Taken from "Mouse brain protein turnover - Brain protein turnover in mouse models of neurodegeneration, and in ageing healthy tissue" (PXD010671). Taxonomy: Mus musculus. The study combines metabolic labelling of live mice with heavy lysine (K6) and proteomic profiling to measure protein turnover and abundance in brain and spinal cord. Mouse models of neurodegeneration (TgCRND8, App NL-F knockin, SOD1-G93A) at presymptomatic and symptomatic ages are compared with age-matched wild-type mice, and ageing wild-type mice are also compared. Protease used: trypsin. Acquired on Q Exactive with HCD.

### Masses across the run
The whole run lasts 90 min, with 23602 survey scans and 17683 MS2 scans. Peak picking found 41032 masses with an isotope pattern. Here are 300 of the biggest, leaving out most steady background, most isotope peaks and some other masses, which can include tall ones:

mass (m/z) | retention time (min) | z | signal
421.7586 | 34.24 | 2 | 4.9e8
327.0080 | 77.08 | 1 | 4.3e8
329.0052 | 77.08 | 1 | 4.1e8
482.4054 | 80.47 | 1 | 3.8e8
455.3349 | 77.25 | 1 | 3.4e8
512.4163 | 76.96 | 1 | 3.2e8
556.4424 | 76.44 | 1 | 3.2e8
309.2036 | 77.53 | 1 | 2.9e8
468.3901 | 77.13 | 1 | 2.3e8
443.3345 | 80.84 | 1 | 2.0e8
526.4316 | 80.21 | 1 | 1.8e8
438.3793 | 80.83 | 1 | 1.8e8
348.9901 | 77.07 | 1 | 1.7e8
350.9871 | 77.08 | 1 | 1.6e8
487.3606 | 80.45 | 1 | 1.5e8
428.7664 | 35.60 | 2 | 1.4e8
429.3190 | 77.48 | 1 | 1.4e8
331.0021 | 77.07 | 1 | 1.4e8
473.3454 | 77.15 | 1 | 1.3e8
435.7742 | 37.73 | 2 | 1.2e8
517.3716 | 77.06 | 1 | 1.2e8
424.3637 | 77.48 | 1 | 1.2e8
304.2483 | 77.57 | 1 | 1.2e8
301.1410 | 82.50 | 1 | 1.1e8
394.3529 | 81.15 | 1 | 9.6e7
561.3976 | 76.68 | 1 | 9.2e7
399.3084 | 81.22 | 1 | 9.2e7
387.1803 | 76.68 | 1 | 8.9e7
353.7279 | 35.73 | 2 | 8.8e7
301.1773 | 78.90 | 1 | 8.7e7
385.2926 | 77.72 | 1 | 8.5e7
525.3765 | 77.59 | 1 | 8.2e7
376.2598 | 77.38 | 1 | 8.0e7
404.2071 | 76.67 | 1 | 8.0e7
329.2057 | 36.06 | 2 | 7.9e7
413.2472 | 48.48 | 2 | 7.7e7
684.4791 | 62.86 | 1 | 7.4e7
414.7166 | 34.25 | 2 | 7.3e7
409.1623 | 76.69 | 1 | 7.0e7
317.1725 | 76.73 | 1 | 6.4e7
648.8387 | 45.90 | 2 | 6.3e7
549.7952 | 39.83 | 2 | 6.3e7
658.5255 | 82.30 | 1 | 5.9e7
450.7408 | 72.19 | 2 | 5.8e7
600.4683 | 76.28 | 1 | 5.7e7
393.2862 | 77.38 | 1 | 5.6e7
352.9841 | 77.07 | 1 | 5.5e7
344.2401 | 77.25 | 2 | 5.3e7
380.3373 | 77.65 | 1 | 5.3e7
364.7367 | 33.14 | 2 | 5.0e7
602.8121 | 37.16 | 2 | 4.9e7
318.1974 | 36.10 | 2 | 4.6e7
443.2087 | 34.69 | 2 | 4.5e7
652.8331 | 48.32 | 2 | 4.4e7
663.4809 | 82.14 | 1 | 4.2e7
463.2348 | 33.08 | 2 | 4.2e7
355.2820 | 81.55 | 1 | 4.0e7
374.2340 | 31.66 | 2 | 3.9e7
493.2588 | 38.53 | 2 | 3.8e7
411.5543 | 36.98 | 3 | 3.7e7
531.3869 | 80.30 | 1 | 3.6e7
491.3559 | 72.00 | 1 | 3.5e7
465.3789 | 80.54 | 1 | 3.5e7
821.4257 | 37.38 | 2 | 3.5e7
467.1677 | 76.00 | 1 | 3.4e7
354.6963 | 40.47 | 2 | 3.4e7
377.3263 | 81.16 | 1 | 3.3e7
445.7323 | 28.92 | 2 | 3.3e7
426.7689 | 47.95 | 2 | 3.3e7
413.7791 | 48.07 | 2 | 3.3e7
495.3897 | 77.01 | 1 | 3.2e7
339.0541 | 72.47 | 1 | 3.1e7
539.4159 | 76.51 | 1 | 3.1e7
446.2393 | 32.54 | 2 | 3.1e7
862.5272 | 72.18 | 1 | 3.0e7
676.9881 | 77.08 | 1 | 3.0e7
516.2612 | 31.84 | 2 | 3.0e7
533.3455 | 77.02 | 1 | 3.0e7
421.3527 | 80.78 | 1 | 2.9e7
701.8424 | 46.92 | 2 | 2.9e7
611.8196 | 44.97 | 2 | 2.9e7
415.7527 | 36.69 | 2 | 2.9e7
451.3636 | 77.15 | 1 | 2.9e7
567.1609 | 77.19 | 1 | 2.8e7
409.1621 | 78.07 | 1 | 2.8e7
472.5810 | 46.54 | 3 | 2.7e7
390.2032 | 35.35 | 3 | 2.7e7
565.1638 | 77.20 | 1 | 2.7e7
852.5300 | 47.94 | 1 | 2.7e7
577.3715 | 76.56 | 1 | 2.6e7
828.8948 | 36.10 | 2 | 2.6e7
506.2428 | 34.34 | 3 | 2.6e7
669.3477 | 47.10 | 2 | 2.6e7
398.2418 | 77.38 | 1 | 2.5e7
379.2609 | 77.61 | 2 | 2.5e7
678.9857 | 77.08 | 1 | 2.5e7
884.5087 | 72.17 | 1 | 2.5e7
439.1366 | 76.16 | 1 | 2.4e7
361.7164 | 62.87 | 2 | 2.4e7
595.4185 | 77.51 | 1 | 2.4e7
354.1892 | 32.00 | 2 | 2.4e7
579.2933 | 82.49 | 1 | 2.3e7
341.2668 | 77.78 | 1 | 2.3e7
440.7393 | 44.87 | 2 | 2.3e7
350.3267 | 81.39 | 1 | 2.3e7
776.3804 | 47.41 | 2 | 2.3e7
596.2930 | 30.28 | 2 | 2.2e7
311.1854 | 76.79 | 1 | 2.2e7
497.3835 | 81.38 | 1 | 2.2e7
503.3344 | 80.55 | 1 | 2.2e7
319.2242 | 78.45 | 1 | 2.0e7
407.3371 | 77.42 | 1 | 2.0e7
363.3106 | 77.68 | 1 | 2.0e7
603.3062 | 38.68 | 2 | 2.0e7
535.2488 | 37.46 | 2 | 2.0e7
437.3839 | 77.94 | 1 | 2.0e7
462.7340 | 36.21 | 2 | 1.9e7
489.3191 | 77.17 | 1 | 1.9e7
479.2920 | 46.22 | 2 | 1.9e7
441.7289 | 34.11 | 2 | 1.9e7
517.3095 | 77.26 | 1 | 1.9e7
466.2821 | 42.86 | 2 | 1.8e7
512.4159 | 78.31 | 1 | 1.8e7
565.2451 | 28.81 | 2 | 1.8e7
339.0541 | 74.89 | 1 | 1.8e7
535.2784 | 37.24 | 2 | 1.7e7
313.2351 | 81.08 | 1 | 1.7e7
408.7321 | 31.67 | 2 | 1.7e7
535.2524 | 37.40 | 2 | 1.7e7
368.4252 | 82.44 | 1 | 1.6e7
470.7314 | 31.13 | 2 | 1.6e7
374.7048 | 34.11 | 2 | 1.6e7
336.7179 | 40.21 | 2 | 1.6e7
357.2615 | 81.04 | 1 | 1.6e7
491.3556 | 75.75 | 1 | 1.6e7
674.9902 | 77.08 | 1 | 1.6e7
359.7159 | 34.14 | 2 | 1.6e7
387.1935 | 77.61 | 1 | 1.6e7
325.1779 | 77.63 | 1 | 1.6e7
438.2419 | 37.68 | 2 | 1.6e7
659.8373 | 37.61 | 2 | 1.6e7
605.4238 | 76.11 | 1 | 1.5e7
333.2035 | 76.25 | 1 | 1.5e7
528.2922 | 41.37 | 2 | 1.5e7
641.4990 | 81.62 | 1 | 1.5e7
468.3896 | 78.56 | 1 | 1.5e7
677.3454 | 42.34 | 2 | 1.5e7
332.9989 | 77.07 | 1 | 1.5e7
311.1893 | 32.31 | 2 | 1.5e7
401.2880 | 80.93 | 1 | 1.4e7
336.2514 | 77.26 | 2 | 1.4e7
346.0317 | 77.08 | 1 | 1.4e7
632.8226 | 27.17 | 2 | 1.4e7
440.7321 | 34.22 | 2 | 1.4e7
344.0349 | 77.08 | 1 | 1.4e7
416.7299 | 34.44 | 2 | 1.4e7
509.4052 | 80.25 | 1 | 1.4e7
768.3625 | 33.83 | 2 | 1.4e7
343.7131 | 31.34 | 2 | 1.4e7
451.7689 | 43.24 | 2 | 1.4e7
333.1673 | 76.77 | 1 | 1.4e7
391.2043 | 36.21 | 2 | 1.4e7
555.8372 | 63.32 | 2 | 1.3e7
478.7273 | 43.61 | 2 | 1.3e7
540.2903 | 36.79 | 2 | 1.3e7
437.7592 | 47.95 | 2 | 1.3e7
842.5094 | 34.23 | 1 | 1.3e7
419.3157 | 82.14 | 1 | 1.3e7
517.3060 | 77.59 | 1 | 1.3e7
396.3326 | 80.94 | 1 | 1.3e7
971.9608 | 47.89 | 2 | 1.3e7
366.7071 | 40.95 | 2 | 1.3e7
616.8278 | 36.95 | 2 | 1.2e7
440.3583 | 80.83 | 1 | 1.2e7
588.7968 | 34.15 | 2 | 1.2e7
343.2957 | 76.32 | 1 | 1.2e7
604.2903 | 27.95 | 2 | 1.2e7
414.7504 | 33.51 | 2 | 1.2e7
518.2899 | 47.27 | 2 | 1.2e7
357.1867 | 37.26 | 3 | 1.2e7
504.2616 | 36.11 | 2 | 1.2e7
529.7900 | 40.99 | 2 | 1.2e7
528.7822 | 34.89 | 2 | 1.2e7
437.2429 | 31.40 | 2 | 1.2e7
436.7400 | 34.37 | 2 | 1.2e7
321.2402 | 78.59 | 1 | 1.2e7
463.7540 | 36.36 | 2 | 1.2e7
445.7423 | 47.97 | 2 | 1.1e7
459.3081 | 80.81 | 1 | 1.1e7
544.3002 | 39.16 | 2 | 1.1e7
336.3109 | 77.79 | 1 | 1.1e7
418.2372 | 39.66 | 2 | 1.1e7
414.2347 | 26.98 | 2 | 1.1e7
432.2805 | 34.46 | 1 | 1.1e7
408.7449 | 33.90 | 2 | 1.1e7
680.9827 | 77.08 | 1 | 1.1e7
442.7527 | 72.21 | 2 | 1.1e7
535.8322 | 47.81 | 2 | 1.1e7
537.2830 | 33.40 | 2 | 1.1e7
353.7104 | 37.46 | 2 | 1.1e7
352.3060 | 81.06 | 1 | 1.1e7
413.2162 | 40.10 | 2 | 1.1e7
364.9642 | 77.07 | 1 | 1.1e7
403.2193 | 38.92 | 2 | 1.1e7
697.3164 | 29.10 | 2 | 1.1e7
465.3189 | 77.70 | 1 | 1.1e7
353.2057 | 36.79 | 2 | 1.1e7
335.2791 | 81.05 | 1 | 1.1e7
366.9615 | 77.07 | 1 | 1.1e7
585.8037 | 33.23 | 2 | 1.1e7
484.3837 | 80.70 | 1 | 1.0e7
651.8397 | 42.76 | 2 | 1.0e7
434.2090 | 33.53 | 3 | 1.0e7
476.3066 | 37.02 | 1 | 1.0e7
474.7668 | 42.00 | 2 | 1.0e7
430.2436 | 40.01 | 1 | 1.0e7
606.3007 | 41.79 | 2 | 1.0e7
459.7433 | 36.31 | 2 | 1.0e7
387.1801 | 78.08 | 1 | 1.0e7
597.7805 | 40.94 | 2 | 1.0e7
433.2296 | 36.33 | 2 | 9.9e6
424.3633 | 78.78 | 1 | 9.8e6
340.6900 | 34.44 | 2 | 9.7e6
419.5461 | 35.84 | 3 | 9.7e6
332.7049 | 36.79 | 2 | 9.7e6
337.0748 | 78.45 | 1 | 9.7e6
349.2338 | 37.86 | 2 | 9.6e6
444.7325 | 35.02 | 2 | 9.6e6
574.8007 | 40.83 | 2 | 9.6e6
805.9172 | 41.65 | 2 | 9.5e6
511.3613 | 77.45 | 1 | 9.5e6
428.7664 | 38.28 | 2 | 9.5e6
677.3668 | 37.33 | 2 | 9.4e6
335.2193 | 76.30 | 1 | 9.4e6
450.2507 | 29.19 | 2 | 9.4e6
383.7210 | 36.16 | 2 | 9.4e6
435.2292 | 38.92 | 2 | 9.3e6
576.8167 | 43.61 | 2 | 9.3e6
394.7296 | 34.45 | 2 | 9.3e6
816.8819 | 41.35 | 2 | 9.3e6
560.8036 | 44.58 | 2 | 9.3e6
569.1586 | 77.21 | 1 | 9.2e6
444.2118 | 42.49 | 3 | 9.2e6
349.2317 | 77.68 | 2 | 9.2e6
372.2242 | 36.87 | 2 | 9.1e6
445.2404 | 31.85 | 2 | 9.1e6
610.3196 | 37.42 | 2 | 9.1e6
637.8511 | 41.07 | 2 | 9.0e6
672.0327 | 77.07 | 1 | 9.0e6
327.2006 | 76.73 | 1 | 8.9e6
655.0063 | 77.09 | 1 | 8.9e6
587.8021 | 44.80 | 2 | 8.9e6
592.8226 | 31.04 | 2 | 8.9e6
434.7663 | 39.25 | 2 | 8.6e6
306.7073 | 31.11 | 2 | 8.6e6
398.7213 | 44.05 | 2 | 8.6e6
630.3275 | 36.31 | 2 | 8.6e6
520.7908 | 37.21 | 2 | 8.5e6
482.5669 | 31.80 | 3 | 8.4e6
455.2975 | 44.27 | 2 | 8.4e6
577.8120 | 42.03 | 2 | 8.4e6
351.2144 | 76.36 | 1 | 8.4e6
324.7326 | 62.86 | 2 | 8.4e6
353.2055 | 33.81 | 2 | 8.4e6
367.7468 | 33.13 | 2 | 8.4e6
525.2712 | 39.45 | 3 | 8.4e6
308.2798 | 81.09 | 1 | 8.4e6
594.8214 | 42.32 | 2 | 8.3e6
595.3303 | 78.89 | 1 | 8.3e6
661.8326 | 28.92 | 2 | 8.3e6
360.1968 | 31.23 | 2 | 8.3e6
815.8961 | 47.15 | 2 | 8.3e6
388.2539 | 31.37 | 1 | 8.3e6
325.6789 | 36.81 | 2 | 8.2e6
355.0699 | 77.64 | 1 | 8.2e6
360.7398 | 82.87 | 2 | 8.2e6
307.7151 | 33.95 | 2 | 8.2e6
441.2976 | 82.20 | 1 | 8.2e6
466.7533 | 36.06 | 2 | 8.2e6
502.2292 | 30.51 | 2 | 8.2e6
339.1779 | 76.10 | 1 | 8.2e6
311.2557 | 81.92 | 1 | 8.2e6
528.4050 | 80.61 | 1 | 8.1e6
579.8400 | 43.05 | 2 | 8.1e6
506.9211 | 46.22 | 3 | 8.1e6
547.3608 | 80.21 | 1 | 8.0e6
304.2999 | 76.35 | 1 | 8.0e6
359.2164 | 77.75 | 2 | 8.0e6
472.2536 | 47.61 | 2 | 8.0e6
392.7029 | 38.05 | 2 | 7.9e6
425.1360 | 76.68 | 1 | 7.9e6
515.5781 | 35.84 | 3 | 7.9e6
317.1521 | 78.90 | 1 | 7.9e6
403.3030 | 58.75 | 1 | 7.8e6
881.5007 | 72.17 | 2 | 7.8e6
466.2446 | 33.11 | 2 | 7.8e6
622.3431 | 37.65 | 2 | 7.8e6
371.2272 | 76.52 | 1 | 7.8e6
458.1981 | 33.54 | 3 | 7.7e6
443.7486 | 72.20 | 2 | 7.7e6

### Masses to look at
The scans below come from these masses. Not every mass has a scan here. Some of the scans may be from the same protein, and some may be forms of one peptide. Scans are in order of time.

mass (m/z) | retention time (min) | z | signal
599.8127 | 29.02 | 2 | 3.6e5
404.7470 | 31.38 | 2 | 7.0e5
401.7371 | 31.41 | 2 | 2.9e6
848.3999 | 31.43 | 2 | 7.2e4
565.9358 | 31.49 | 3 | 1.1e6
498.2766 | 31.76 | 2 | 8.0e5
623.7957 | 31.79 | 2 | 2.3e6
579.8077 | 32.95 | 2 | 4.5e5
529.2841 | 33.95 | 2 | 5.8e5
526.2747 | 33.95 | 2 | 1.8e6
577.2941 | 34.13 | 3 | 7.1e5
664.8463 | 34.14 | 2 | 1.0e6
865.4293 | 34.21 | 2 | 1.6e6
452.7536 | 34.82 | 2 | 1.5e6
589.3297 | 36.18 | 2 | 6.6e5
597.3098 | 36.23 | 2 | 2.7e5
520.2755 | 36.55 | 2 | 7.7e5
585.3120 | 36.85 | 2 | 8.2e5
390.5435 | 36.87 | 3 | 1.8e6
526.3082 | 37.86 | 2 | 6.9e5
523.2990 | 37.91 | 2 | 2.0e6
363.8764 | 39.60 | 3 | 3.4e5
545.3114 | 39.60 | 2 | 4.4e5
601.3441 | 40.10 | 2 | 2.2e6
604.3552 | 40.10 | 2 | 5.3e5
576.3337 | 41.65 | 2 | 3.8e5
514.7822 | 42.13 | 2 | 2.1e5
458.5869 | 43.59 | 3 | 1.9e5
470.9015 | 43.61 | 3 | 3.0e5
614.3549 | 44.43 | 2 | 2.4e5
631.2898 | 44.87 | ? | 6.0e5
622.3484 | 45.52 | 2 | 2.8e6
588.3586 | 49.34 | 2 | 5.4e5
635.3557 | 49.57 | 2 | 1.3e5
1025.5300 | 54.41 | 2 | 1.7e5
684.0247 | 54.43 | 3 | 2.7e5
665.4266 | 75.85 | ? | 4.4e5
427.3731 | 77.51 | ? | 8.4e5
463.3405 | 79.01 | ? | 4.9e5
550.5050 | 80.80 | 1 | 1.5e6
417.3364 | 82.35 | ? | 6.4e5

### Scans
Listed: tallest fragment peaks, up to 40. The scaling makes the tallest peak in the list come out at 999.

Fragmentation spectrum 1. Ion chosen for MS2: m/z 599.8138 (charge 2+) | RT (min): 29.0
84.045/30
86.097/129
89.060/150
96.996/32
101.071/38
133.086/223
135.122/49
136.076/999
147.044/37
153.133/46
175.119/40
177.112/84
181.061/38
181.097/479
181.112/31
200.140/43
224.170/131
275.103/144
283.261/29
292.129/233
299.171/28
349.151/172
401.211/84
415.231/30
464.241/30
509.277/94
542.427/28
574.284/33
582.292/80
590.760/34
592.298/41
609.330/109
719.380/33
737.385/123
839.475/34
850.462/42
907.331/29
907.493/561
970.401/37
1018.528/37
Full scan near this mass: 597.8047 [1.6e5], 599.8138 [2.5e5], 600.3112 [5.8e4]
Matches:
1) YQGLQQQEAK(+6.02) - 99%
Peak identities: 153.13 = y1, 224.17 = y2, 609.33 = y5, 737.39 = y6, 907.49 = y8, 292.13 = b2, 349.15 = b3, 135.12 = y1-H2O, 464.24 = y4-NH3, 592.30 = y5-NH3, 719.38 = y6-H2O, 1018.53 = y9-NH3, 509.28 = y9-H2O^2, 275.10 = b2-NH3, 299.17 = internal QGL, 84.05 = imm(E-H2O), 86.10 = imm(L/I), 101.07 = imm(Q), 136.08 = imm(Y)

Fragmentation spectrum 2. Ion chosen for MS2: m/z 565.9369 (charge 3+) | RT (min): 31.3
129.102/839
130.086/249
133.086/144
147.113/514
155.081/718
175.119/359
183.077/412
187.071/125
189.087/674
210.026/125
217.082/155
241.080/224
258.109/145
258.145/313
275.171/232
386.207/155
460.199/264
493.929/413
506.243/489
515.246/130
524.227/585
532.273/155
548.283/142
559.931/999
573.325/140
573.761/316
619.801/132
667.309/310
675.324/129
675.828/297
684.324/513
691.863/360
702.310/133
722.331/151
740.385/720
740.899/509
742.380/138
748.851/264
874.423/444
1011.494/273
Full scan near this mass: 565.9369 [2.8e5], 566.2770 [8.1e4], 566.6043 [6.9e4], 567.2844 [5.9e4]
Matches:
1) QAEENLHDQVQEQK - 99%
Peak identities: 147.11 = y1, 275.17 = y2, 532.27 = y4, 874.42 = y7, 1011.49 = y8, 506.24 = y8^2, 619.80 = y10^2, 684.32 = y11^2, 748.85 = y12^2, 129.10 = y1-H2O, 130.09 = y1-NH3, 258.15 = y2-NH3, 386.21 = y3-H2O, 515.25 = y4-NH3, 742.38 = y6-NH3, 675.32 = y11-H2O^2, 675.83 = y11-NH3^2, 183.08 = b2-NH3, 667.31 = b6-H2O, 460.20 = b8-H2O^2, 524.23 = b9-H2O^2, 573.76 = b10-H2O^2, 702.31 = b12-H2O^2, 559.93 = prec-H2O^3, 258.11 = internal QE

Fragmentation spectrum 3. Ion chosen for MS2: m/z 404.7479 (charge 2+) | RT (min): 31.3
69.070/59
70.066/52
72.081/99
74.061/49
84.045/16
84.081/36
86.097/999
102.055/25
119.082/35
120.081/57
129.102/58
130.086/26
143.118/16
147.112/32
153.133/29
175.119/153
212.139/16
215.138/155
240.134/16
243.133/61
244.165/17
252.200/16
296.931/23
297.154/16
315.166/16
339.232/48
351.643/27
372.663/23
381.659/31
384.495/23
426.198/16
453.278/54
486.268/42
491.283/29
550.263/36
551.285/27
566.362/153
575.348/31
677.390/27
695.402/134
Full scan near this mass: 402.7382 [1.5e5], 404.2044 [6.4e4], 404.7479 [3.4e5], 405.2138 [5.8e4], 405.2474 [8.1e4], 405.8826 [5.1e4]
Matches:
1) IELNSVK(+6.02) - 99%
Peak identities: 153.13 = y1, 252.20 = y2, 339.23 = y3, 453.28 = y4, 566.36 = y5, 695.40 = y6, 243.13 = b2, 677.39 = y6-H2O, 215.14 = a2, 297.15 = internal LNS-H2O, 315.17 = internal LNS, 72.08 = imm(V), 84.05 = imm(E-H2O), 86.10 = imm(L/I), 102.06 = imm(E)

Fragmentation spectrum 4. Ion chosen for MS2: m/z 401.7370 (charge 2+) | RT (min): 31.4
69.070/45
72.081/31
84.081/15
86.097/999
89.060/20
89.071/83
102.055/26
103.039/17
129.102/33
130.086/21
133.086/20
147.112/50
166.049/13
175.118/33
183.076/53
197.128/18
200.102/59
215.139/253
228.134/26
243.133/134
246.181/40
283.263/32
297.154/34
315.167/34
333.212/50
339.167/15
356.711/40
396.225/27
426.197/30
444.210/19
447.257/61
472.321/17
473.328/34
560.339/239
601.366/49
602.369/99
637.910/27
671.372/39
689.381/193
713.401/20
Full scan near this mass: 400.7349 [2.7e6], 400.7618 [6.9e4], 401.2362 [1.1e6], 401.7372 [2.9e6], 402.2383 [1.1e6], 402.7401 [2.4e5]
Compared with scan 3, this peptide measures about 6.02 Da lighter. Shared peaks include scan 3's b2. Moved by the same mass: that scan's y1 to 147.11, y2 to 246.18, y3 to 333.21, y4 to 447.26, y5 to 560.34.
Matches:
1) IELNSVK - 99%
Peak identities: 147.11 = y1, 246.18 = y2, 333.21 = y3, 447.26 = y4, 560.34 = y5, 689.38 = y6, 243.13 = b2, 129.10 = y1-H2O, 130.09 = y1-NH3, 671.37 = y6-H2O, 215.14 = a2, 228.13 = internal LN, 297.15 = internal LNS-H2O, 315.17 = internal LNS, 444.21 = internal ELNS, 72.08 = imm(V), 84.08 = imm(K-NH3), 86.10 = imm(L/I), 102.06 = imm(E)

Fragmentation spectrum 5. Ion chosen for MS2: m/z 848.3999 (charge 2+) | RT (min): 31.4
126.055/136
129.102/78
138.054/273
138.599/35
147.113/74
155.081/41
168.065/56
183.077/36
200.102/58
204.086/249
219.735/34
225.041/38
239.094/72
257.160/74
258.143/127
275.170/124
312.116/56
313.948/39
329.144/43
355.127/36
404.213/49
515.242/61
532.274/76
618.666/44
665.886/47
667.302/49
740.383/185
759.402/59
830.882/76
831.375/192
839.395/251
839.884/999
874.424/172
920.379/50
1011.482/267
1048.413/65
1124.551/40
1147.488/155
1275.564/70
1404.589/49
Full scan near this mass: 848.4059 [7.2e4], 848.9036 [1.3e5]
The same neutral mass as scan 2, in a different charge state and at about the same time. Recurring here: that scan's y1, y2, y4, y7 and y8.
Matches:
1) QAEENLHDQVQEQK - 99%
Peak identities: 147.11 = y1, 275.17 = y2, 404.21 = y3, 532.27 = y4, 759.40 = y6, 874.42 = y7, 1011.48 = y8, 200.10 = b2, 329.14 = b3, 129.10 = y1-H2O, 257.16 = y2-H2O, 258.14 = y2-NH3, 515.24 = y4-NH3, 183.08 = b2-NH3, 312.12 = b3-NH3, 667.30 = b6-H2O, 920.38 = b8-NH3, 1147.49 = b10-NH3, 1275.56 = b11-NH3, 1404.59 = b12-NH3, 839.40 = prec-H2O^2, 839.88 = prec-NH3^2

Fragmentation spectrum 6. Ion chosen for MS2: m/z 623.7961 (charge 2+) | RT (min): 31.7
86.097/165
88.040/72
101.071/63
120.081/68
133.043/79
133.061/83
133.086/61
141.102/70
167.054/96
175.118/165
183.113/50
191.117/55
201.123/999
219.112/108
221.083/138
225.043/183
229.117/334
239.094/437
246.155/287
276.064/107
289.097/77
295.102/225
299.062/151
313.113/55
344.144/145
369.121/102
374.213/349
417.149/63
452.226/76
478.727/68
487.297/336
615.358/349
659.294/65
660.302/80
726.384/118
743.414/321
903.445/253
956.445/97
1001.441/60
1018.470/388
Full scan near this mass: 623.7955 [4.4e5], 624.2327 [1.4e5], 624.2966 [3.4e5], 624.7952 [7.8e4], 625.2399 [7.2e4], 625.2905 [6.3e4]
Matches:
1) DLDC(+57.02)QQLQAR - 99%
Peak identities: 175.12 = y1, 246.16 = y2, 374.21 = y3, 487.30 = y4, 615.36 = y5, 743.41 = y6, 903.45 = y7, 452.23 = y7^2, 1018.47 = y8, 229.12 = b2, 344.14 = b3, 1001.44 = b8, 726.38 = y6-NH3, 88.04 = a1, 201.12 = a2, 276.06 = internal DC(+57.02), 289.10 = internal C(+57.02)Q, 86.10 = imm(L/I), 101.07 = imm(Q), 133.04 = imm(C(cam))

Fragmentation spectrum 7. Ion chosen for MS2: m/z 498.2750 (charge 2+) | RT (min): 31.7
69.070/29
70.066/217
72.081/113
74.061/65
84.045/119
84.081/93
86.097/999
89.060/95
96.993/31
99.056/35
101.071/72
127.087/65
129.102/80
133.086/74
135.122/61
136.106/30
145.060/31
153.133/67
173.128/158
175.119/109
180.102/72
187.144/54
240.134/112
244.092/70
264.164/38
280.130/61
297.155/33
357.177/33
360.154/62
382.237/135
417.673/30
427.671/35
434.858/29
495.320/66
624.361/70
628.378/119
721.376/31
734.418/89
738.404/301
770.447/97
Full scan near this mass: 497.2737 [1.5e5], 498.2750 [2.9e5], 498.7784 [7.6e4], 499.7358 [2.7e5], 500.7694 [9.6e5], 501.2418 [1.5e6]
Matches:
1) GSINELTQK(+6.02) - 99%
Peak identities: 153.13 = y1, 382.24 = y3, 495.32 = y4, 624.36 = y5, 738.40 = y6, 145.06 = b2, 135.12 = y1-H2O, 136.11 = y1-NH3, 264.16 = y2-NH3, 721.38 = y6-NH3, 240.13 = b3-H2O, 244.09 = internal NE, 357.18 = internal INE, 74.06 = imm(T), 84.05 = imm(E-H2O), 86.10 = imm(L/I), 101.07 = imm(Q)

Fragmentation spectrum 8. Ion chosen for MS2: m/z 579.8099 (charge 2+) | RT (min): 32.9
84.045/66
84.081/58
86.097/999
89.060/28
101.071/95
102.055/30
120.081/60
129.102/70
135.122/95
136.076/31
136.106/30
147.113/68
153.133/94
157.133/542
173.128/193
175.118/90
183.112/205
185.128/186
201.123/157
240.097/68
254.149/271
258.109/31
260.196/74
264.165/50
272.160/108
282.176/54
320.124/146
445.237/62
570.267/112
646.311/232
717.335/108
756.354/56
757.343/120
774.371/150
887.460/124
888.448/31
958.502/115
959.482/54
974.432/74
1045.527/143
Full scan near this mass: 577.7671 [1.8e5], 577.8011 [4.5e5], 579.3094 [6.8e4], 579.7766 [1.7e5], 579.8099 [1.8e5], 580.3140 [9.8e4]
Matches:
1) LSALQSNYEK(+6.02) - 99%
Peak identities: 153.13 = y1, 282.18 = y2, 445.24 = y3, 646.31 = y5, 774.37 = y6, 887.46 = y7, 958.50 = y8, 1045.53 = y9, 201.12 = b2, 272.16 = b3, 135.12 = y1-H2O, 136.11 = y1-NH3, 264.17 = y2-H2O, 756.35 = y6-H2O, 757.34 = y6-NH3, 183.11 = b2-H2O, 254.15 = b3-H2O, 173.13 = a2, 157.13 = internal AL-CO, 185.13 = internal AL, 84.05 = imm(E-H2O), 86.10 = imm(L/I), 101.07 = imm(Q), 102.06 = imm(E), 136.08 = imm(Y)

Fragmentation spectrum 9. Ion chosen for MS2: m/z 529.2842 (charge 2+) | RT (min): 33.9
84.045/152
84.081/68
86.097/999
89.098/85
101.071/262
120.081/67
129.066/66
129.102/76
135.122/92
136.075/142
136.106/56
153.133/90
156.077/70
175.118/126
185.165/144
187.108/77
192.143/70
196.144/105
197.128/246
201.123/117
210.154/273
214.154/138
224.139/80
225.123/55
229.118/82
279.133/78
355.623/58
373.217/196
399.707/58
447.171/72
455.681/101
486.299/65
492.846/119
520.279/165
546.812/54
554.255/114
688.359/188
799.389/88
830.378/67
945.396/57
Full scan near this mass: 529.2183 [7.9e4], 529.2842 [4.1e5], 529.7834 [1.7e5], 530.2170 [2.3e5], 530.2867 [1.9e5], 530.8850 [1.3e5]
Matches:
1) QLQSDLYGK(+6.02) - 99%
Peak identities: 153.13 = y1, 210.15 = y2, 373.22 = y3, 486.30 = y4, 688.36 = y6, 135.12 = y1-H2O, 136.11 = y1-NH3, 192.14 = y2-H2O, 799.39 = y7-NH3, 399.71 = y7-H2O^2, 224.14 = b2-H2O, 225.12 = b2-NH3, 554.26 = b5-H2O, 101.07 = a1, 214.15 = a2, 520.28 = prec-H2O^2, 201.12 = internal DL-CO, 229.12 = internal DL, 84.05 = imm(Q-NH3), 86.10 = imm(L/I), 136.08 = imm(Y)

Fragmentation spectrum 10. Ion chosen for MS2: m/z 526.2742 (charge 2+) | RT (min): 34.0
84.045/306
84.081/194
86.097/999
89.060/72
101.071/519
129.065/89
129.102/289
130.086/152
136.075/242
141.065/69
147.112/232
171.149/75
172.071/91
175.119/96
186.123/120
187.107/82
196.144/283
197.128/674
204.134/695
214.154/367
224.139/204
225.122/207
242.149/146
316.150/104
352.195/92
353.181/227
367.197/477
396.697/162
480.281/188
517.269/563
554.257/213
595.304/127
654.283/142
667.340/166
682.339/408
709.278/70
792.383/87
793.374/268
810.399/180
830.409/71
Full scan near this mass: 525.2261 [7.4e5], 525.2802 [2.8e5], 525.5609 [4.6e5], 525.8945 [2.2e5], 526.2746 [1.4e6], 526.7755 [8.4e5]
Compared with scan 9, this peptide measures about 6.02 Da lighter. Shifted by that mass: scan 9's y1 to 147.11, y2 to 204.13, y3 to 367.20, y4 to 480.28, y6 to 682.34.
Matches:
1) QLQSDLYGK - 99%
Peak identities: 147.11 = y1, 204.13 = y2, 367.20 = y3, 480.28 = y4, 595.30 = y5, 682.34 = y6, 810.40 = y7, 242.15 = b2, 129.10 = y1-H2O, 130.09 = y1-NH3, 186.12 = y2-H2O, 187.11 = y2-NH3, 792.38 = y7-H2O, 793.37 = y7-NH3, 396.70 = y7-H2O^2, 224.14 = b2-H2O, 225.12 = b2-NH3, 352.20 = b3-H2O, 353.18 = b3-NH3, 554.26 = b5-H2O, 667.34 = b6-H2O, 830.41 = b7-H2O, 101.07 = a1, 214.15 = a2, 517.27 = prec-H2O^2, 316.15 = internal SDL, 84.05 = imm(Q-NH3), 84.08 = imm(K-NH3), 86.10 = imm(L/I), 136.08 = imm(Y)

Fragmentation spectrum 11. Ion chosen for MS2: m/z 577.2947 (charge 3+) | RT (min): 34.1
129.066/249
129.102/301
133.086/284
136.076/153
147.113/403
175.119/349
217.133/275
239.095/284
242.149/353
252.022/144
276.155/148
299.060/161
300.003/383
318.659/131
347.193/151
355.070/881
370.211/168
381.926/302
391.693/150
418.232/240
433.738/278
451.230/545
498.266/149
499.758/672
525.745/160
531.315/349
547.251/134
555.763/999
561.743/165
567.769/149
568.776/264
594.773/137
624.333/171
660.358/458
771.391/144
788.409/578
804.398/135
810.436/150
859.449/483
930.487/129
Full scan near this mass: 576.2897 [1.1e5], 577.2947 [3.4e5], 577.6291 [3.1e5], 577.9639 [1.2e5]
Matches:
1) LQQQSSQAAQELAAEK - 99%
Peak identities: 147.11 = y1, 276.16 = y2, 347.19 = y3, 418.23 = y4, 531.32 = y5, 660.36 = y6, 788.41 = y7, 859.45 = y8, 930.49 = y9, 242.15 = b2, 370.21 = b3, 498.27 = b4, 129.10 = y1-H2O, 771.39 = y7-NH3

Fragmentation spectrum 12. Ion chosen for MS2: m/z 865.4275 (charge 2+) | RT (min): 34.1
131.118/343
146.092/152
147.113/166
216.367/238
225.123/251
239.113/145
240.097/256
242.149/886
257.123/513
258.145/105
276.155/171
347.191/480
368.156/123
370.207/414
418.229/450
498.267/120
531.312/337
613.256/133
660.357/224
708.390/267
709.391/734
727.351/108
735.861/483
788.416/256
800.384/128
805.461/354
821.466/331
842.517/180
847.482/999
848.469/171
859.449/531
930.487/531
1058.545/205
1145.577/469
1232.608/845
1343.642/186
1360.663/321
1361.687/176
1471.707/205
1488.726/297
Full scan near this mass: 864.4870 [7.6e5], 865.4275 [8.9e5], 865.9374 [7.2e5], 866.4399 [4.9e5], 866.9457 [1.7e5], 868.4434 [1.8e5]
Same neutral mass as scan 11, in a different charge state and at about the same time. Shared peaks include scan 11's y2, y3, y4, y5, y6, y7, y8 and y9.
Matches:
1) LQQQSSQAAQELAAEK - 90%
Peak identities: 147.11 = y1, 276.16 = y2, 347.19 = y3, 418.23 = y4, 531.31 = y5, 660.36 = y6, 788.42 = y7, 859.45 = y8, 930.49 = y9, 1058.55 = y10, 1145.58 = y11, 1232.61 = y12, 1360.66 = y13, 1488.73 = y14, 242.15 = b2, 370.21 = b3, 498.27 = b4, 800.38 = b7, 258.15 = y2-H2O, 1343.64 = y13-NH3, 1471.71 = y14-NH3, 735.86 = y14-H2O^2, 225.12 = b2-NH3, 257.12 = internal QQ

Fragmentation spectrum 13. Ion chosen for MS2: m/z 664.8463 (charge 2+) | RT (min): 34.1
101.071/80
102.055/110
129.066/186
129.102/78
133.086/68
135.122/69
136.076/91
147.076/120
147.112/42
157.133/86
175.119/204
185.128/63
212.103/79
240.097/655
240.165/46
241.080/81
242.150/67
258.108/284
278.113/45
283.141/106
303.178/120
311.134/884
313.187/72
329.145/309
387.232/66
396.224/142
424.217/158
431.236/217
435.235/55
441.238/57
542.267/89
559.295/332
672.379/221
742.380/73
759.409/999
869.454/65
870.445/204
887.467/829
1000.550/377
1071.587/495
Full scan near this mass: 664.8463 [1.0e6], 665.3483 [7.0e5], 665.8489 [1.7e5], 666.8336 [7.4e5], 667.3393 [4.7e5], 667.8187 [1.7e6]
Matches:
1) EQALQSLQQQR - 99%
Peak identities: 175.12 = y1, 303.18 = y2, 431.24 = y3, 559.30 = y4, 672.38 = y5, 759.41 = y6, 887.47 = y7, 1000.55 = y8, 1071.59 = y9, 258.11 = b2, 329.15 = b3, 542.27 = y4-NH3, 742.38 = y6-NH3, 869.45 = y7-H2O, 870.45 = y7-NH3, 435.24 = y7-H2O^2, 240.10 = b2-H2O, 241.08 = b2-NH3, 311.13 = b3-H2O, 424.22 = b4-H2O, 102.06 = a1, 157.13 = internal AL-CO, 185.13 = internal AL, 242.15 = internal LQ, 313.19 = internal QAL, 101.07 = imm(Q)

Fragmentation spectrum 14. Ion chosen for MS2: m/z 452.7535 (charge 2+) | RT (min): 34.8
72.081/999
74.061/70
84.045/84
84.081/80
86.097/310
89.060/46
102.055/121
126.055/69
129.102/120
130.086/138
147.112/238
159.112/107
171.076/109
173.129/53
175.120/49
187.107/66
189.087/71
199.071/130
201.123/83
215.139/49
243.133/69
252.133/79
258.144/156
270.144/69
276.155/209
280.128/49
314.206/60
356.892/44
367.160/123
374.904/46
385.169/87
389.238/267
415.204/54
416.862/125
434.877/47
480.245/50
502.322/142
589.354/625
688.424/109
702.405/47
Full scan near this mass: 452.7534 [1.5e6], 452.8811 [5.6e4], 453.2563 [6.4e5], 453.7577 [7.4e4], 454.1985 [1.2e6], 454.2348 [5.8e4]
Matches:
1) ESVSLLEK - 99%
Peak identities: 147.11 = y1, 276.16 = y2, 389.24 = y3, 502.32 = y4, 589.35 = y5, 688.42 = y6, 129.10 = y1-H2O, 130.09 = y1-NH3, 258.14 = y2-H2O, 199.07 = b2-H2O, 385.17 = b4-H2O, 102.06 = a1, 189.09 = a2, 159.11 = internal SV-CO, 173.13 = internal SL-CO, 187.11 = internal SV, 201.12 = internal SL, 215.14 = internal LE-CO, 243.13 = internal LE, 314.21 = internal SLL, 72.08 = imm(V), 84.05 = imm(E-H2O), 84.08 = imm(K-NH3), 86.10 = imm(L/I)

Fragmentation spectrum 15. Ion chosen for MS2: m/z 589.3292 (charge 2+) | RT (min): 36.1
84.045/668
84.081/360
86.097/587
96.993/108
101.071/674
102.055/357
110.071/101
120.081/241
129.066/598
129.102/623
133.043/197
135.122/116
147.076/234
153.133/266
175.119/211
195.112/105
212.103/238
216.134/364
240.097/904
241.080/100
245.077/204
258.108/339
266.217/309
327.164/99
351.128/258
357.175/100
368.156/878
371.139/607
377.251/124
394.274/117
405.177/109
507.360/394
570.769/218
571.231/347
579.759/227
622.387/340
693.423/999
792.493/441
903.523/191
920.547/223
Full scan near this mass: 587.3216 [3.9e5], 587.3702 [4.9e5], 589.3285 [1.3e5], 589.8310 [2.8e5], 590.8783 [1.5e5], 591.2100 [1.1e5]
Matches:
1) EQQVADLQLK(+6.02) - 99%
Peak identities: 153.13 = y1, 266.22 = y2, 394.27 = y3, 507.36 = y4, 622.39 = y5, 693.42 = y6, 792.49 = y7, 920.55 = y8, 258.11 = b2, 135.12 = y1-H2O, 377.25 = y3-NH3, 903.52 = y8-NH3, 240.10 = b2-H2O, 241.08 = b2-NH3, 368.16 = b3-H2O, 102.06 = a1, 357.18 = internal DLQ, 84.05 = imm(E-H2O), 86.10 = imm(L/I), 101.07 = imm(Q)

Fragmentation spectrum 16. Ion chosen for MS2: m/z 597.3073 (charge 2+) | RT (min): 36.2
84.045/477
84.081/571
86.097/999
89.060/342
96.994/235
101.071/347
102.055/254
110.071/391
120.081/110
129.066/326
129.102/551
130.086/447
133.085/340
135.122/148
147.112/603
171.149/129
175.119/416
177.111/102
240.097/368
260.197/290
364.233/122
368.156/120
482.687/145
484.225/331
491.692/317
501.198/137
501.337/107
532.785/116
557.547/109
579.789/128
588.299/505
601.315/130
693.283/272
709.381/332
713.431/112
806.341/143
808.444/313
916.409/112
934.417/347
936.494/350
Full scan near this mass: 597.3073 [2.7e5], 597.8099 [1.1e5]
Against scan 15, this peptide measures about 15.96 Da heavier. Moved by the same mass: that scan's y6 to 709.38, y7 to 808.44, y8 to 936.49.
Matches:
1) EQQVADLQLK with a sodium ion in place of a proton (+21.982 Da); the site is not settled - 90%
Peak identities: 147.11 = y1, 260.20 = y2, 501.34 = y4, 709.38 = y6, 808.44 = y7, 936.49 = y8, 532.79 = y9^2, 693.28 = b6, 934.42 = b8, 129.10 = y1-H2O, 130.09 = y1-NH3, 240.10 = b2-H2O, 368.16 = b3-H2O, 916.41 = b8-H2O, 102.06 = a1, 588.30 = prec-H2O^2, 84.05 = imm(E-H2O), 84.08 = imm(K-NH3), 86.10 = imm(L/I), 101.07 = imm(Q)

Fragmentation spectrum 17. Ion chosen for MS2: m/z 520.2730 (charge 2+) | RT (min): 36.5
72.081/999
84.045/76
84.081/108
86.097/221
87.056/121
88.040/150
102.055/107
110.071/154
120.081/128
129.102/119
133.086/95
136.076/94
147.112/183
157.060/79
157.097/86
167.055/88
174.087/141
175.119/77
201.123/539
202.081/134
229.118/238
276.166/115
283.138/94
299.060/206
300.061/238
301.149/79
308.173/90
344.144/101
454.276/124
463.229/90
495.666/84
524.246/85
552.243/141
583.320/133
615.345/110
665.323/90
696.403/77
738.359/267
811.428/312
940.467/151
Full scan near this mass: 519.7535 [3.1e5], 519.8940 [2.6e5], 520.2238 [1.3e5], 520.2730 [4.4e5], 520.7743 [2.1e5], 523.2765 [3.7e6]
Matches:
1) VEDLEGHIK - 99%
Peak identities: 147.11 = y1, 454.28 = y4, 583.32 = y5, 696.40 = y6, 811.43 = y7, 940.47 = y8, 229.12 = b2, 344.14 = b3, 129.10 = y1-H2O, 201.12 = a2, 308.17 = internal GHI, 72.08 = imm(V), 84.05 = imm(E-H2O), 84.08 = imm(K-NH3), 86.10 = imm(L/I), 88.04 = imm(D), 102.06 = imm(E), 110.07 = imm(H)

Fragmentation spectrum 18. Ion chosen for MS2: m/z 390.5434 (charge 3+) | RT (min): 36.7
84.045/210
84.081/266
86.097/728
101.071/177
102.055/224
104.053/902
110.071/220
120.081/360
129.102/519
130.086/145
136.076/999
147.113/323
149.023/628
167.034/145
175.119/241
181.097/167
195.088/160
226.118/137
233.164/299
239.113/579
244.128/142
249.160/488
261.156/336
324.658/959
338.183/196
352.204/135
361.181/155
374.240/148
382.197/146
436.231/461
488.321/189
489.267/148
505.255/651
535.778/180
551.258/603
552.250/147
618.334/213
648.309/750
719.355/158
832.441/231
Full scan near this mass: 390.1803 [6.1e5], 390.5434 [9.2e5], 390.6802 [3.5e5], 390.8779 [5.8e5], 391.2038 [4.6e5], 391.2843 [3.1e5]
Matches:
1) VTHLTEDLNK - 99%
Peak identities: 147.11 = y1, 261.16 = y2, 374.24 = y3, 489.27 = y4, 719.36 = y6, 832.44 = y7, 535.78 = y9^2, 338.18 = b3, 129.10 = y1-H2O, 130.09 = y1-NH3, 244.13 = y2-NH3, 84.05 = imm(E-H2O), 84.08 = imm(K-NH3), 86.10 = imm(L/I), 102.06 = imm(E), 110.07 = imm(H)

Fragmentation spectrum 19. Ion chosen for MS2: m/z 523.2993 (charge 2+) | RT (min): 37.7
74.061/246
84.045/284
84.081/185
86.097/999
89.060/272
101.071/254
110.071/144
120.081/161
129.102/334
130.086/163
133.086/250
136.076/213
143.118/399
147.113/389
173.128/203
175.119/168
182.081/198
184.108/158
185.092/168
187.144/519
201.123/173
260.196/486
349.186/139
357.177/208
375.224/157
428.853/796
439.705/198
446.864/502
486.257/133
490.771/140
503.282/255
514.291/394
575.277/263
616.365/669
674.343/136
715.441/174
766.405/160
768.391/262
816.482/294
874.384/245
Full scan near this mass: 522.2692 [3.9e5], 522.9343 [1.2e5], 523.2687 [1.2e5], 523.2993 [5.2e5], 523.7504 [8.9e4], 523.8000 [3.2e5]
Matches:
1) QTTVIQDLK - 99%
Peak identities: 147.11 = y1, 260.20 = y2, 375.22 = y3, 503.28 = y4, 616.37 = y5, 816.48 = y7, 129.10 = y1-H2O, 130.09 = y1-NH3, 486.26 = y4-NH3, 768.39 = b7-H2O, 101.07 = a1, 514.29 = prec-H2O^2, 173.13 = internal TV-CO, 201.12 = internal TV, 357.18 = internal IQD, 74.06 = imm(T), 84.05 = imm(Q-NH3), 84.08 = imm(K-NH3), 86.10 = imm(L/I)

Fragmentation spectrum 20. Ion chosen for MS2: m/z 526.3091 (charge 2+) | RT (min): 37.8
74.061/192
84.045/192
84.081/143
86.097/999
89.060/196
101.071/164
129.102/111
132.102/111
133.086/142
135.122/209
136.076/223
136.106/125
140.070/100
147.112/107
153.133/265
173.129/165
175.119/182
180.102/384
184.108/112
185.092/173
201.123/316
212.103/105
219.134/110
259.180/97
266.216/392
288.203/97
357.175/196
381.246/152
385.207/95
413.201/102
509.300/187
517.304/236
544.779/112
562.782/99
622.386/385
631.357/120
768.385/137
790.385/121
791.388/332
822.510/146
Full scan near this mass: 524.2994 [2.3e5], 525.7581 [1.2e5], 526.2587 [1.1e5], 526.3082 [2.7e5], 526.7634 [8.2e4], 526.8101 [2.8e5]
Compared with scan 19, the neutral mass is about 6.02 Da heavier. Moved by the same mass: scan 19's y1 to 153.13, y2 to 266.22, y3 to 381.25, y4 to 509.30, y5 to 622.39.
Matches:
1) QTTVIQDLK(+6.02) - 99%
Peak identities: 153.13 = y1, 266.22 = y2, 381.25 = y3, 509.30 = y4, 622.39 = y5, 822.51 = y7, 135.12 = y1-H2O, 136.11 = y1-NH3, 212.10 = b2-H2O, 413.20 = b4-NH3, 768.39 = b7-H2O, 101.07 = a1, 517.30 = prec-H2O^2, 173.13 = internal TV-CO, 201.12 = internal TV, 357.18 = internal IQD, 74.06 = imm(T), 84.05 = imm(Q-NH3), 86.10 = imm(L/I)

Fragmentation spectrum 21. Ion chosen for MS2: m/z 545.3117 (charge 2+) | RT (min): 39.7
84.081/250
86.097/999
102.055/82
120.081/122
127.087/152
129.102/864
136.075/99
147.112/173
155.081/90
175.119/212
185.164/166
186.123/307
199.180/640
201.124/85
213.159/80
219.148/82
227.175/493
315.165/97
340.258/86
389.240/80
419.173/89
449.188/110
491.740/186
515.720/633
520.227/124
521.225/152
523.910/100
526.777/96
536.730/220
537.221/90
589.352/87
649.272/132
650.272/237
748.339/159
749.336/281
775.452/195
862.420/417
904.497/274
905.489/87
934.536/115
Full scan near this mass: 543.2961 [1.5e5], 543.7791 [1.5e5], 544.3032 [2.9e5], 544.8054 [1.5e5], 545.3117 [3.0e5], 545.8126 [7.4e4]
Relative to scan 14, the neutral mass is about 185.12 Da heavier. Recurring here: that scan's y1, y3 and y5.
Matches:
1) GKESVSLLEK - 99%
Peak identities: 147.11 = y1, 389.24 = y3, 589.35 = y5, 775.45 = y7, 904.50 = y8, 186.12 = b2, 315.17 = b3, 129.10 = y1-H2O, 84.08 = imm(K-NH3), 86.10 = imm(L/I), 102.06 = imm(E)
Apparently also in the isolation window: LIIVEGC(+57.02)QR (2+, m/z 544.30): 175.12 = y1, 227.18 = b2, 340.26 = b3, 520.23 = y4, 649.27 = y5, 748.34 = y6

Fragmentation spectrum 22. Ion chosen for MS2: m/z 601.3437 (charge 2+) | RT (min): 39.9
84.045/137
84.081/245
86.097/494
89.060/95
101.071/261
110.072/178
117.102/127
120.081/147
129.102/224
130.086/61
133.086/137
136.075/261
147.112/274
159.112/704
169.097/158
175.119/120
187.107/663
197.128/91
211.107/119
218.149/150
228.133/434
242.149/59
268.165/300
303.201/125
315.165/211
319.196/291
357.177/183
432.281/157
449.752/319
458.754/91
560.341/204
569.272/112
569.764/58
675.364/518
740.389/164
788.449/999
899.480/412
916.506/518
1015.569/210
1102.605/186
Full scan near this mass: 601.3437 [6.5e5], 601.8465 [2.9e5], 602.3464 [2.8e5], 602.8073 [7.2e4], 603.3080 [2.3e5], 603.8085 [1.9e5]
Matches:
1) VSVQLDQLTAK - 99%
Peak identities: 147.11 = y1, 218.15 = y2, 319.20 = y3, 432.28 = y4, 560.34 = y5, 675.36 = y6, 788.45 = y7, 916.51 = y8, 458.75 = y8^2, 1015.57 = y9, 1102.61 = y10, 187.11 = b2, 129.10 = y1-H2O, 130.09 = y1-NH3, 899.48 = y8-NH3, 449.75 = y8-H2O^2, 169.10 = b2-H2O, 268.17 = b3-H2O, 159.11 = a2, 228.13 = internal VQ, 242.15 = internal QL, 315.17 = internal SVQ, 357.18 = internal QLD, 84.05 = imm(Q-NH3), 84.08 = imm(K-NH3), 86.10 = imm(L/I), 101.07 = imm(Q)

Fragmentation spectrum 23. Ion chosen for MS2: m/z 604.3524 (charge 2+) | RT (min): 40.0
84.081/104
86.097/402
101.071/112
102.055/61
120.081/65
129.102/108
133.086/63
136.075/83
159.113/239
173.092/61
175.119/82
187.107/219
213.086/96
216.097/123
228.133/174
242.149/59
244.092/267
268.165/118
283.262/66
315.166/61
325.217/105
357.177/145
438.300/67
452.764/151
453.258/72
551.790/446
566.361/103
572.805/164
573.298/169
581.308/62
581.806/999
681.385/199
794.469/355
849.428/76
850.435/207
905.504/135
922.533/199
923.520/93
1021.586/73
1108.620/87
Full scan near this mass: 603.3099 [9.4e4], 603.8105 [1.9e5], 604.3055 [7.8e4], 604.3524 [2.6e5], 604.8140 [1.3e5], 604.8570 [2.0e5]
Against scan 22, this peptide measures about 6.02 Da heavier. Shared peaks include scan 22's b2. Moved by the same mass: scan 22's y3 to 325.22, y4 to 438.30, y5 to 566.36, y6 to 681.39, y7 to 794.47.
Matches:
1) VSVQLDQLTAK(+6.02) - 99%
Peak identities: 325.22 = y3, 438.30 = y4, 566.36 = y5, 681.39 = y6, 794.47 = y7, 922.53 = y8, 1021.59 = y9, 1108.62 = y10, 187.11 = b2, 905.50 = y8-NH3, 452.76 = y8-H2O^2, 453.26 = y8-NH3^2, 268.17 = b3-H2O, 159.11 = a2, 315.17 = internal SVQ, 357.18 = internal QLD, 86.10 = imm(L/I), 101.07 = imm(Q)

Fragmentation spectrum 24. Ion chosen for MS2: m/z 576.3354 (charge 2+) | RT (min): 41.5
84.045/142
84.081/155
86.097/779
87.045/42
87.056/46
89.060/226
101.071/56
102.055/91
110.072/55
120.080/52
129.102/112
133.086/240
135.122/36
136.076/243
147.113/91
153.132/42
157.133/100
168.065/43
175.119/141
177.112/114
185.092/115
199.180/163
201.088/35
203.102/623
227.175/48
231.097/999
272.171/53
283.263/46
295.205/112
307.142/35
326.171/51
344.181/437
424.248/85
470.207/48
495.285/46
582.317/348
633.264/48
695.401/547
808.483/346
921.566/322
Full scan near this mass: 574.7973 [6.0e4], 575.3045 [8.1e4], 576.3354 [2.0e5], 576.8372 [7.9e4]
Matches:
1) TELLLSAEAAK(+6.02) - 99%
Peak identities: 153.13 = y1, 295.21 = y3, 424.25 = y4, 495.29 = y5, 582.32 = y6, 695.40 = y7, 808.48 = y8, 921.57 = y9, 231.10 = b2, 344.18 = b3, 135.12 = y1-H2O, 326.17 = b3-H2O, 203.10 = a2, 199.18 = internal LL-CO, 201.09 = internal AE, 227.18 = internal LL, 84.05 = imm(E-H2O), 86.10 = imm(L/I), 102.06 = imm(E)

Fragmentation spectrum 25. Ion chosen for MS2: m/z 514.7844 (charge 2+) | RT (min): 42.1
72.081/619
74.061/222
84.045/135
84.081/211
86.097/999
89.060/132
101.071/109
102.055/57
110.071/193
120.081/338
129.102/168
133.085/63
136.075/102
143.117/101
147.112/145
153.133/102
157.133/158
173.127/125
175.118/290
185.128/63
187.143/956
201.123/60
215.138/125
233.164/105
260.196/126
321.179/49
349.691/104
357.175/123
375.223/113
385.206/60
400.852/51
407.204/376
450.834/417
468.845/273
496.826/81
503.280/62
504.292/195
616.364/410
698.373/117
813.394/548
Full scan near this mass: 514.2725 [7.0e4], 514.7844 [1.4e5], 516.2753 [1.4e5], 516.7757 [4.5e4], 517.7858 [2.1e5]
Against scan 19, the neutral mass is about 17.03 Da lighter. The peaks in common include scan 19's y1, y2, y3, y4 and y5.
Matches:
1) (-17.03)-QTTVIQDLK - 99%
Peak identities: 147.11 = y1, 260.20 = y2, 375.22 = y3, 503.28 = y4, 616.36 = y5, 129.10 = y1-H2O, 84.05 = a1, 357.18 = internal IQD, 72.08 = imm(V), 74.06 = imm(T), 84.08 = imm(K-NH3), 86.10 = imm(L/I), 101.07 = imm(Q)

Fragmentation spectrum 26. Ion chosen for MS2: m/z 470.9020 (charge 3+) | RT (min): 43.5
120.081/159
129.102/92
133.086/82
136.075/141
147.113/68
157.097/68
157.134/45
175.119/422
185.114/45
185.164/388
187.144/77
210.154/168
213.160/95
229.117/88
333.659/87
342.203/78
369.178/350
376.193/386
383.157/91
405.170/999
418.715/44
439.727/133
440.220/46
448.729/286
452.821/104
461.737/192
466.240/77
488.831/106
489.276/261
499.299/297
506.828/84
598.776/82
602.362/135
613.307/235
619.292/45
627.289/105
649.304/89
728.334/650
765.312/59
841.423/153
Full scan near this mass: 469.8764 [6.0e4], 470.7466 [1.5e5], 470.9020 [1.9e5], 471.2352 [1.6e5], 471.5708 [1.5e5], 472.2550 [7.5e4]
Matches:
1) LTLAQEDLISNR + a calcium ion in place of two protons (+37.947 Da) (site open) - 90%
Peak identities: 175.12 = y1, 376.19 = y3, 489.28 = y4, 602.36 = y5, 598.78 = y10^2, 649.30 = y11^2, 187.14 = a2, 342.20 = internal DLI

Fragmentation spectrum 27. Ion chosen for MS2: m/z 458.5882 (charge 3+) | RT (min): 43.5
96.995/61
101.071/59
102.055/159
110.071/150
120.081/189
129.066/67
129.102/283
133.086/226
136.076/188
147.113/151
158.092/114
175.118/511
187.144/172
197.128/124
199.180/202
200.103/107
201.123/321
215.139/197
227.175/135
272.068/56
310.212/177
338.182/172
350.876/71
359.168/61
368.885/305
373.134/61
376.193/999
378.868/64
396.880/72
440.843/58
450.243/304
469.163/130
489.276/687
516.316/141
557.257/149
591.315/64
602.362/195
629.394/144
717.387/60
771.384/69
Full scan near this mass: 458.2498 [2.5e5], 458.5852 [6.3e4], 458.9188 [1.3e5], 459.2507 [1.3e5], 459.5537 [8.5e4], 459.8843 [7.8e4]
Matches:
1) LTLAQEDLISNR at M+1 - 99%
Peak identities: 175.12 = y1, 376.19 = y3, 489.28 = y4, 602.36 = y5, 717.39 = y6, 215.14 = b2, 771.38 = b7, 158.09 = y1-NH3, 359.17 = y3-NH3, 197.13 = b2-H2O, 310.21 = b3-H2O, 187.14 = a2, 199.18 = internal LI-CO, 200.10 = internal AQ, 201.12 = internal IS, 227.18 = internal LI, 373.13 = internal QED, 101.07 = imm(Q), 102.06 = imm(E)

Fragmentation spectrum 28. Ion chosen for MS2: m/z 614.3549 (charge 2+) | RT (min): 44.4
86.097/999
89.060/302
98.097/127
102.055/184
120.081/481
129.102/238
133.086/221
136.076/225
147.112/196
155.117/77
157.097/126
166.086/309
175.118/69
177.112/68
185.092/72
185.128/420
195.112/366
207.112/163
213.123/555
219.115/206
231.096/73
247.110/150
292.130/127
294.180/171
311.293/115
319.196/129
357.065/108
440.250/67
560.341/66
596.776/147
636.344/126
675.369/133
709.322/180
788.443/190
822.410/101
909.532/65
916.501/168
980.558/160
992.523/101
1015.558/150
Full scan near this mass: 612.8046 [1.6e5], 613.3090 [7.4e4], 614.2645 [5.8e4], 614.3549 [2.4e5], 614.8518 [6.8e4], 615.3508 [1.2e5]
Compared with scan 22, the neutral mass is about 26.02 Da heavier. Shared peaks include scan 22's y1, y3, y5, y6, y7 and y8. Shifted by that mass: scan 22's b2 to 213.12.
Matches:
1) (+26.02)-VSVQLDQLTAK - 80%
2) another sequence or form - 20%
Peak identities: 147.11 = y1, 319.20 = y3, 560.34 = y5, 675.37 = y6, 788.44 = y7, 916.50 = y8, 213.12 = b2, 440.25 = b4, 129.10 = y1-H2O, 195.11 = b2-H2O, 294.18 = b3-H2O, 992.52 = b9-H2O, 98.10 = a1, 185.13 = a2, 86.10 = imm(L/I)

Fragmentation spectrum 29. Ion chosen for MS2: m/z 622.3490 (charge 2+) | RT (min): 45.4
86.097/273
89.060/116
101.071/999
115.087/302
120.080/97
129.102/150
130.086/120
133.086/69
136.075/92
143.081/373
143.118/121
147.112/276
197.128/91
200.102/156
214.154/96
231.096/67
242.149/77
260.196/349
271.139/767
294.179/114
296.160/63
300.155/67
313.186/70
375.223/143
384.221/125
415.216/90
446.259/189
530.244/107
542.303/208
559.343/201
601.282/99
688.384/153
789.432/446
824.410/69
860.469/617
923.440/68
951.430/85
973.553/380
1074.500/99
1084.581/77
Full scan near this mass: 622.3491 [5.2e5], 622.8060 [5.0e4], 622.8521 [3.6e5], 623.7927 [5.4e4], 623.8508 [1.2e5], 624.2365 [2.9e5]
Matches:
1) AAQLATEIADIK - 99%
Peak identities: 147.11 = y1, 260.20 = y2, 375.22 = y3, 446.26 = y4, 559.34 = y5, 688.38 = y6, 789.43 = y7, 860.47 = y8, 973.55 = y9, 143.08 = b2, 271.14 = b3, 384.22 = b4, 129.10 = y1-H2O, 130.09 = y1-NH3, 1084.58 = y10-NH3, 542.30 = y10-H2O^2, 115.09 = a2, 200.10 = internal AQ, 214.15 = internal QL-CO, 231.10 = internal TE, 242.15 = internal QL, 300.16 = internal IAD, 313.19 = internal AQL, 415.22 = internal LATE, 86.10 = imm(L/I), 101.07 = imm(Q)

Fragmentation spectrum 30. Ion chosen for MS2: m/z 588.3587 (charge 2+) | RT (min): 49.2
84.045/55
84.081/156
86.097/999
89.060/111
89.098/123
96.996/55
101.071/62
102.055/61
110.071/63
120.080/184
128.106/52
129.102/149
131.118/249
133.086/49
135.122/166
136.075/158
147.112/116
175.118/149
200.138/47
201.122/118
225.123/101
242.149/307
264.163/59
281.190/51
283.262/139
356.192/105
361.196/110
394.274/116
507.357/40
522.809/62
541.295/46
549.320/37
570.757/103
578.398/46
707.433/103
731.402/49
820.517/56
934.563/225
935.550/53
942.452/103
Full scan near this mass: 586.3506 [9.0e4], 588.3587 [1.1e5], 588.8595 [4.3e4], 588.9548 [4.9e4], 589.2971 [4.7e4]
Matches:
1) IQNLEALLQK(+6.02) - 99%
Peak identities: 281.19 = y2, 394.27 = y3, 507.36 = y4, 578.40 = y5, 707.43 = y6, 820.52 = y7, 934.56 = y8, 242.15 = b2, 356.19 = b3, 135.12 = y1-H2O, 264.16 = y2-NH3, 522.81 = y9-H2O^2, 225.12 = b2-NH3, 84.05 = imm(E-H2O), 86.10 = imm(L/I), 101.07 = imm(Q), 102.06 = imm(E)

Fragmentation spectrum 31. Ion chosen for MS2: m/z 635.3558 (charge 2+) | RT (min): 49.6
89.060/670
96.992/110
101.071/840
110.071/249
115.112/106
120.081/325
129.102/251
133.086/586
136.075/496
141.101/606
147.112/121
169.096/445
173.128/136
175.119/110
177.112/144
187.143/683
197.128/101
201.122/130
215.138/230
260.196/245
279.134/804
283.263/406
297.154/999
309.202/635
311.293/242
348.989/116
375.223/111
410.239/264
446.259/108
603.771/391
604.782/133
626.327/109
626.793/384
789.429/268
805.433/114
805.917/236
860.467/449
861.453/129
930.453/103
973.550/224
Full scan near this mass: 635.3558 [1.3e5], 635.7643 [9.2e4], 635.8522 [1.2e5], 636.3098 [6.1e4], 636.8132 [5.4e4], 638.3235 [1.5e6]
Relative to scan 29, the neutral mass is about 26.01 Da heavier. Shared peaks include scan 29's y1, y2, y3, y4, y7, y8 and y9. Shifted by that mass: that scan's b2 to 169.10, b3 to 297.15, b4 to 410.24.
Matches:
1) (+26.02)-AAQLATEIADIK - 85%
2) another sequence or form - 15%
Peak identities: 147.11 = y1, 260.20 = y2, 375.22 = y3, 446.26 = y4, 789.43 = y7, 860.47 = y8, 973.55 = y9, 169.10 = b2, 297.15 = b3, 410.24 = b4, 129.10 = y1-H2O, 141.10 = a2, 101.07 = imm(Q)

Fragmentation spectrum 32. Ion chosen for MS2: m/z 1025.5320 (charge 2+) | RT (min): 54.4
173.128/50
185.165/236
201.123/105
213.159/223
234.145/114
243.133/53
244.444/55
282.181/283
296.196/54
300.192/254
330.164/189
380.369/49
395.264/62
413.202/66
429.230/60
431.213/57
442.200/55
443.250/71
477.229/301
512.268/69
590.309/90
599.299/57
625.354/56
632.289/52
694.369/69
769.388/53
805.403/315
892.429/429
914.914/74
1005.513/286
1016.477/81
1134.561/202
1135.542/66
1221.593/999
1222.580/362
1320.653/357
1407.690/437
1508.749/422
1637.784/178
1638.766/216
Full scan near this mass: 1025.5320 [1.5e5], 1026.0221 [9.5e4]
Matches:
1) VLSLETSVSELSSQLNESK - 99%
Peak identities: 234.15 = y2, 477.23 = y4, 590.31 = y5, 805.40 = y7, 892.43 = y8, 1005.51 = y9, 1134.56 = y10, 1221.59 = y11, 1320.65 = y12, 1407.69 = y13, 1508.75 = y14, 1637.78 = y15, 213.16 = b2, 300.19 = b3, 282.18 = b3-H2O, 395.26 = b4-H2O, 625.35 = b6-H2O, 185.17 = a2, 173.13 = internal LS-CO, 201.12 = internal LS, 243.13 = internal LE, 330.16 = internal SLE, 429.23 = internal VSEL, 431.21 = internal SLET, 443.25 = internal LSLE

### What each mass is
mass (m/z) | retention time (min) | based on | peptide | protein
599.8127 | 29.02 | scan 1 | YQGLQQQEAK(+6.02) | Eea1
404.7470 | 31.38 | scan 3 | IELNSVK(+6.02) | Eea1
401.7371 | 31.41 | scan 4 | IELNSVK | Eea1
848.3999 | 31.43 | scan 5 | QAEENLHDQVQEQK | Eea1
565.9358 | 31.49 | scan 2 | QAEENLHDQVQEQK | Eea1
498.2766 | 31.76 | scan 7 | GSINELTQK(+6.02) | Eea1
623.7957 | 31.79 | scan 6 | DLDC(+57.02)QQLQAR | Eea1
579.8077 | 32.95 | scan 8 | LSALQSNYEK(+6.02) | Eea1
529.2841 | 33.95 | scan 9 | QLQSDLYGK(+6.02) | Eea1
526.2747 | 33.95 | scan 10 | QLQSDLYGK | Eea1
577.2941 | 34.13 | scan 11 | LQQQSSQAAQELAAEK | Eea1
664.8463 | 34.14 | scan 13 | EQALQSLQQQR | Eea1
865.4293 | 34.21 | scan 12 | LQQQSSQAAQELAAEK | Eea1
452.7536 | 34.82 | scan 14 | ESVSLLEK | Eea1
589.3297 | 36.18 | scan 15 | EQQVADLQLK(+6.02) | Eea1
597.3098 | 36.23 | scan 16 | EQQVADLQLK and a sodium ion in place of a proton (+21.982 Da), position not fixed by the fragments | Eea1
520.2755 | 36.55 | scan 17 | VEDLEGHIK | Eea1
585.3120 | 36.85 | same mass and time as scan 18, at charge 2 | VTHLTEDLNK | Eea1
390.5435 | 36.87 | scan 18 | VTHLTEDLNK | Eea1
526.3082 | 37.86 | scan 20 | QTTVIQDLK(+6.02) | Eea1
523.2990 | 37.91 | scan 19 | QTTVIQDLK | Eea1
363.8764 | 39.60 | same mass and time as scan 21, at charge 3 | GKESVSLLEK | Eea1
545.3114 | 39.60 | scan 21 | GKESVSLLEK | Eea1
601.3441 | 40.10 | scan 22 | VSVQLDQLTAK | Eea1
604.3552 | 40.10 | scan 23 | VSVQLDQLTAK(+6.02) | Eea1
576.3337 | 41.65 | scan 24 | TELLLSAEAAK(+6.02) | Eea1
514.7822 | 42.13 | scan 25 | (-17.03)-QTTVIQDLK | Eea1
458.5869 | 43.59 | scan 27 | LTLAQEDLISNR at M+1 | Eea1
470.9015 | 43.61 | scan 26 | LTLAQEDLISNR, carrying a calcium ion in place of two protons (+37.947 Da) at an undetermined site | Eea1
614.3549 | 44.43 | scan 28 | (+26.02)-VSVQLDQLTAK (uncertain) | Eea1, if the peptide is right
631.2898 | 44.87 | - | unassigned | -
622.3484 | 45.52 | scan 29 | AAQLATEIADIK | Eea1
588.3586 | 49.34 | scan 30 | IQNLEALLQK(+6.02) | Eea1
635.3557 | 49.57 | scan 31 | (+26.02)-AAQLATEIADIK | Eea1
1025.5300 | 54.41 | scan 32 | VLSLETSVSELSSQLNESK | Eea1
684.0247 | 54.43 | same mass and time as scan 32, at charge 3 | VLSLETSVSELSSQLNESK | Eea1
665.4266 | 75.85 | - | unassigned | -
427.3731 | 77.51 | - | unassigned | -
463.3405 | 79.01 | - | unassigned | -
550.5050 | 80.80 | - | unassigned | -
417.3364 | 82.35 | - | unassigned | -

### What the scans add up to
- Scans 1, 2, 3, 4, 5, 6, 7, 8, 9, 10, 11, 12, 13, 14, 15, 16, 17, 18, 19, 20, 21, 22, 23, 24, 25, 26, 27, 29, 30, 31 and 32: 21 peptides of Early endosome antigen 1 (Eea1, Q8BL66). These scans cover residues 116-125, 165-176, 193-211, 295-303, 343-352, 452-461, 525-544, 593-606, 616-634, 648-658, 686-696, 725-733, 747-757, 931-937, 996-1011, 1014-1023, 1030-1038 and 1056-1067 of its 1411 residues. Scan 28 may belong here too.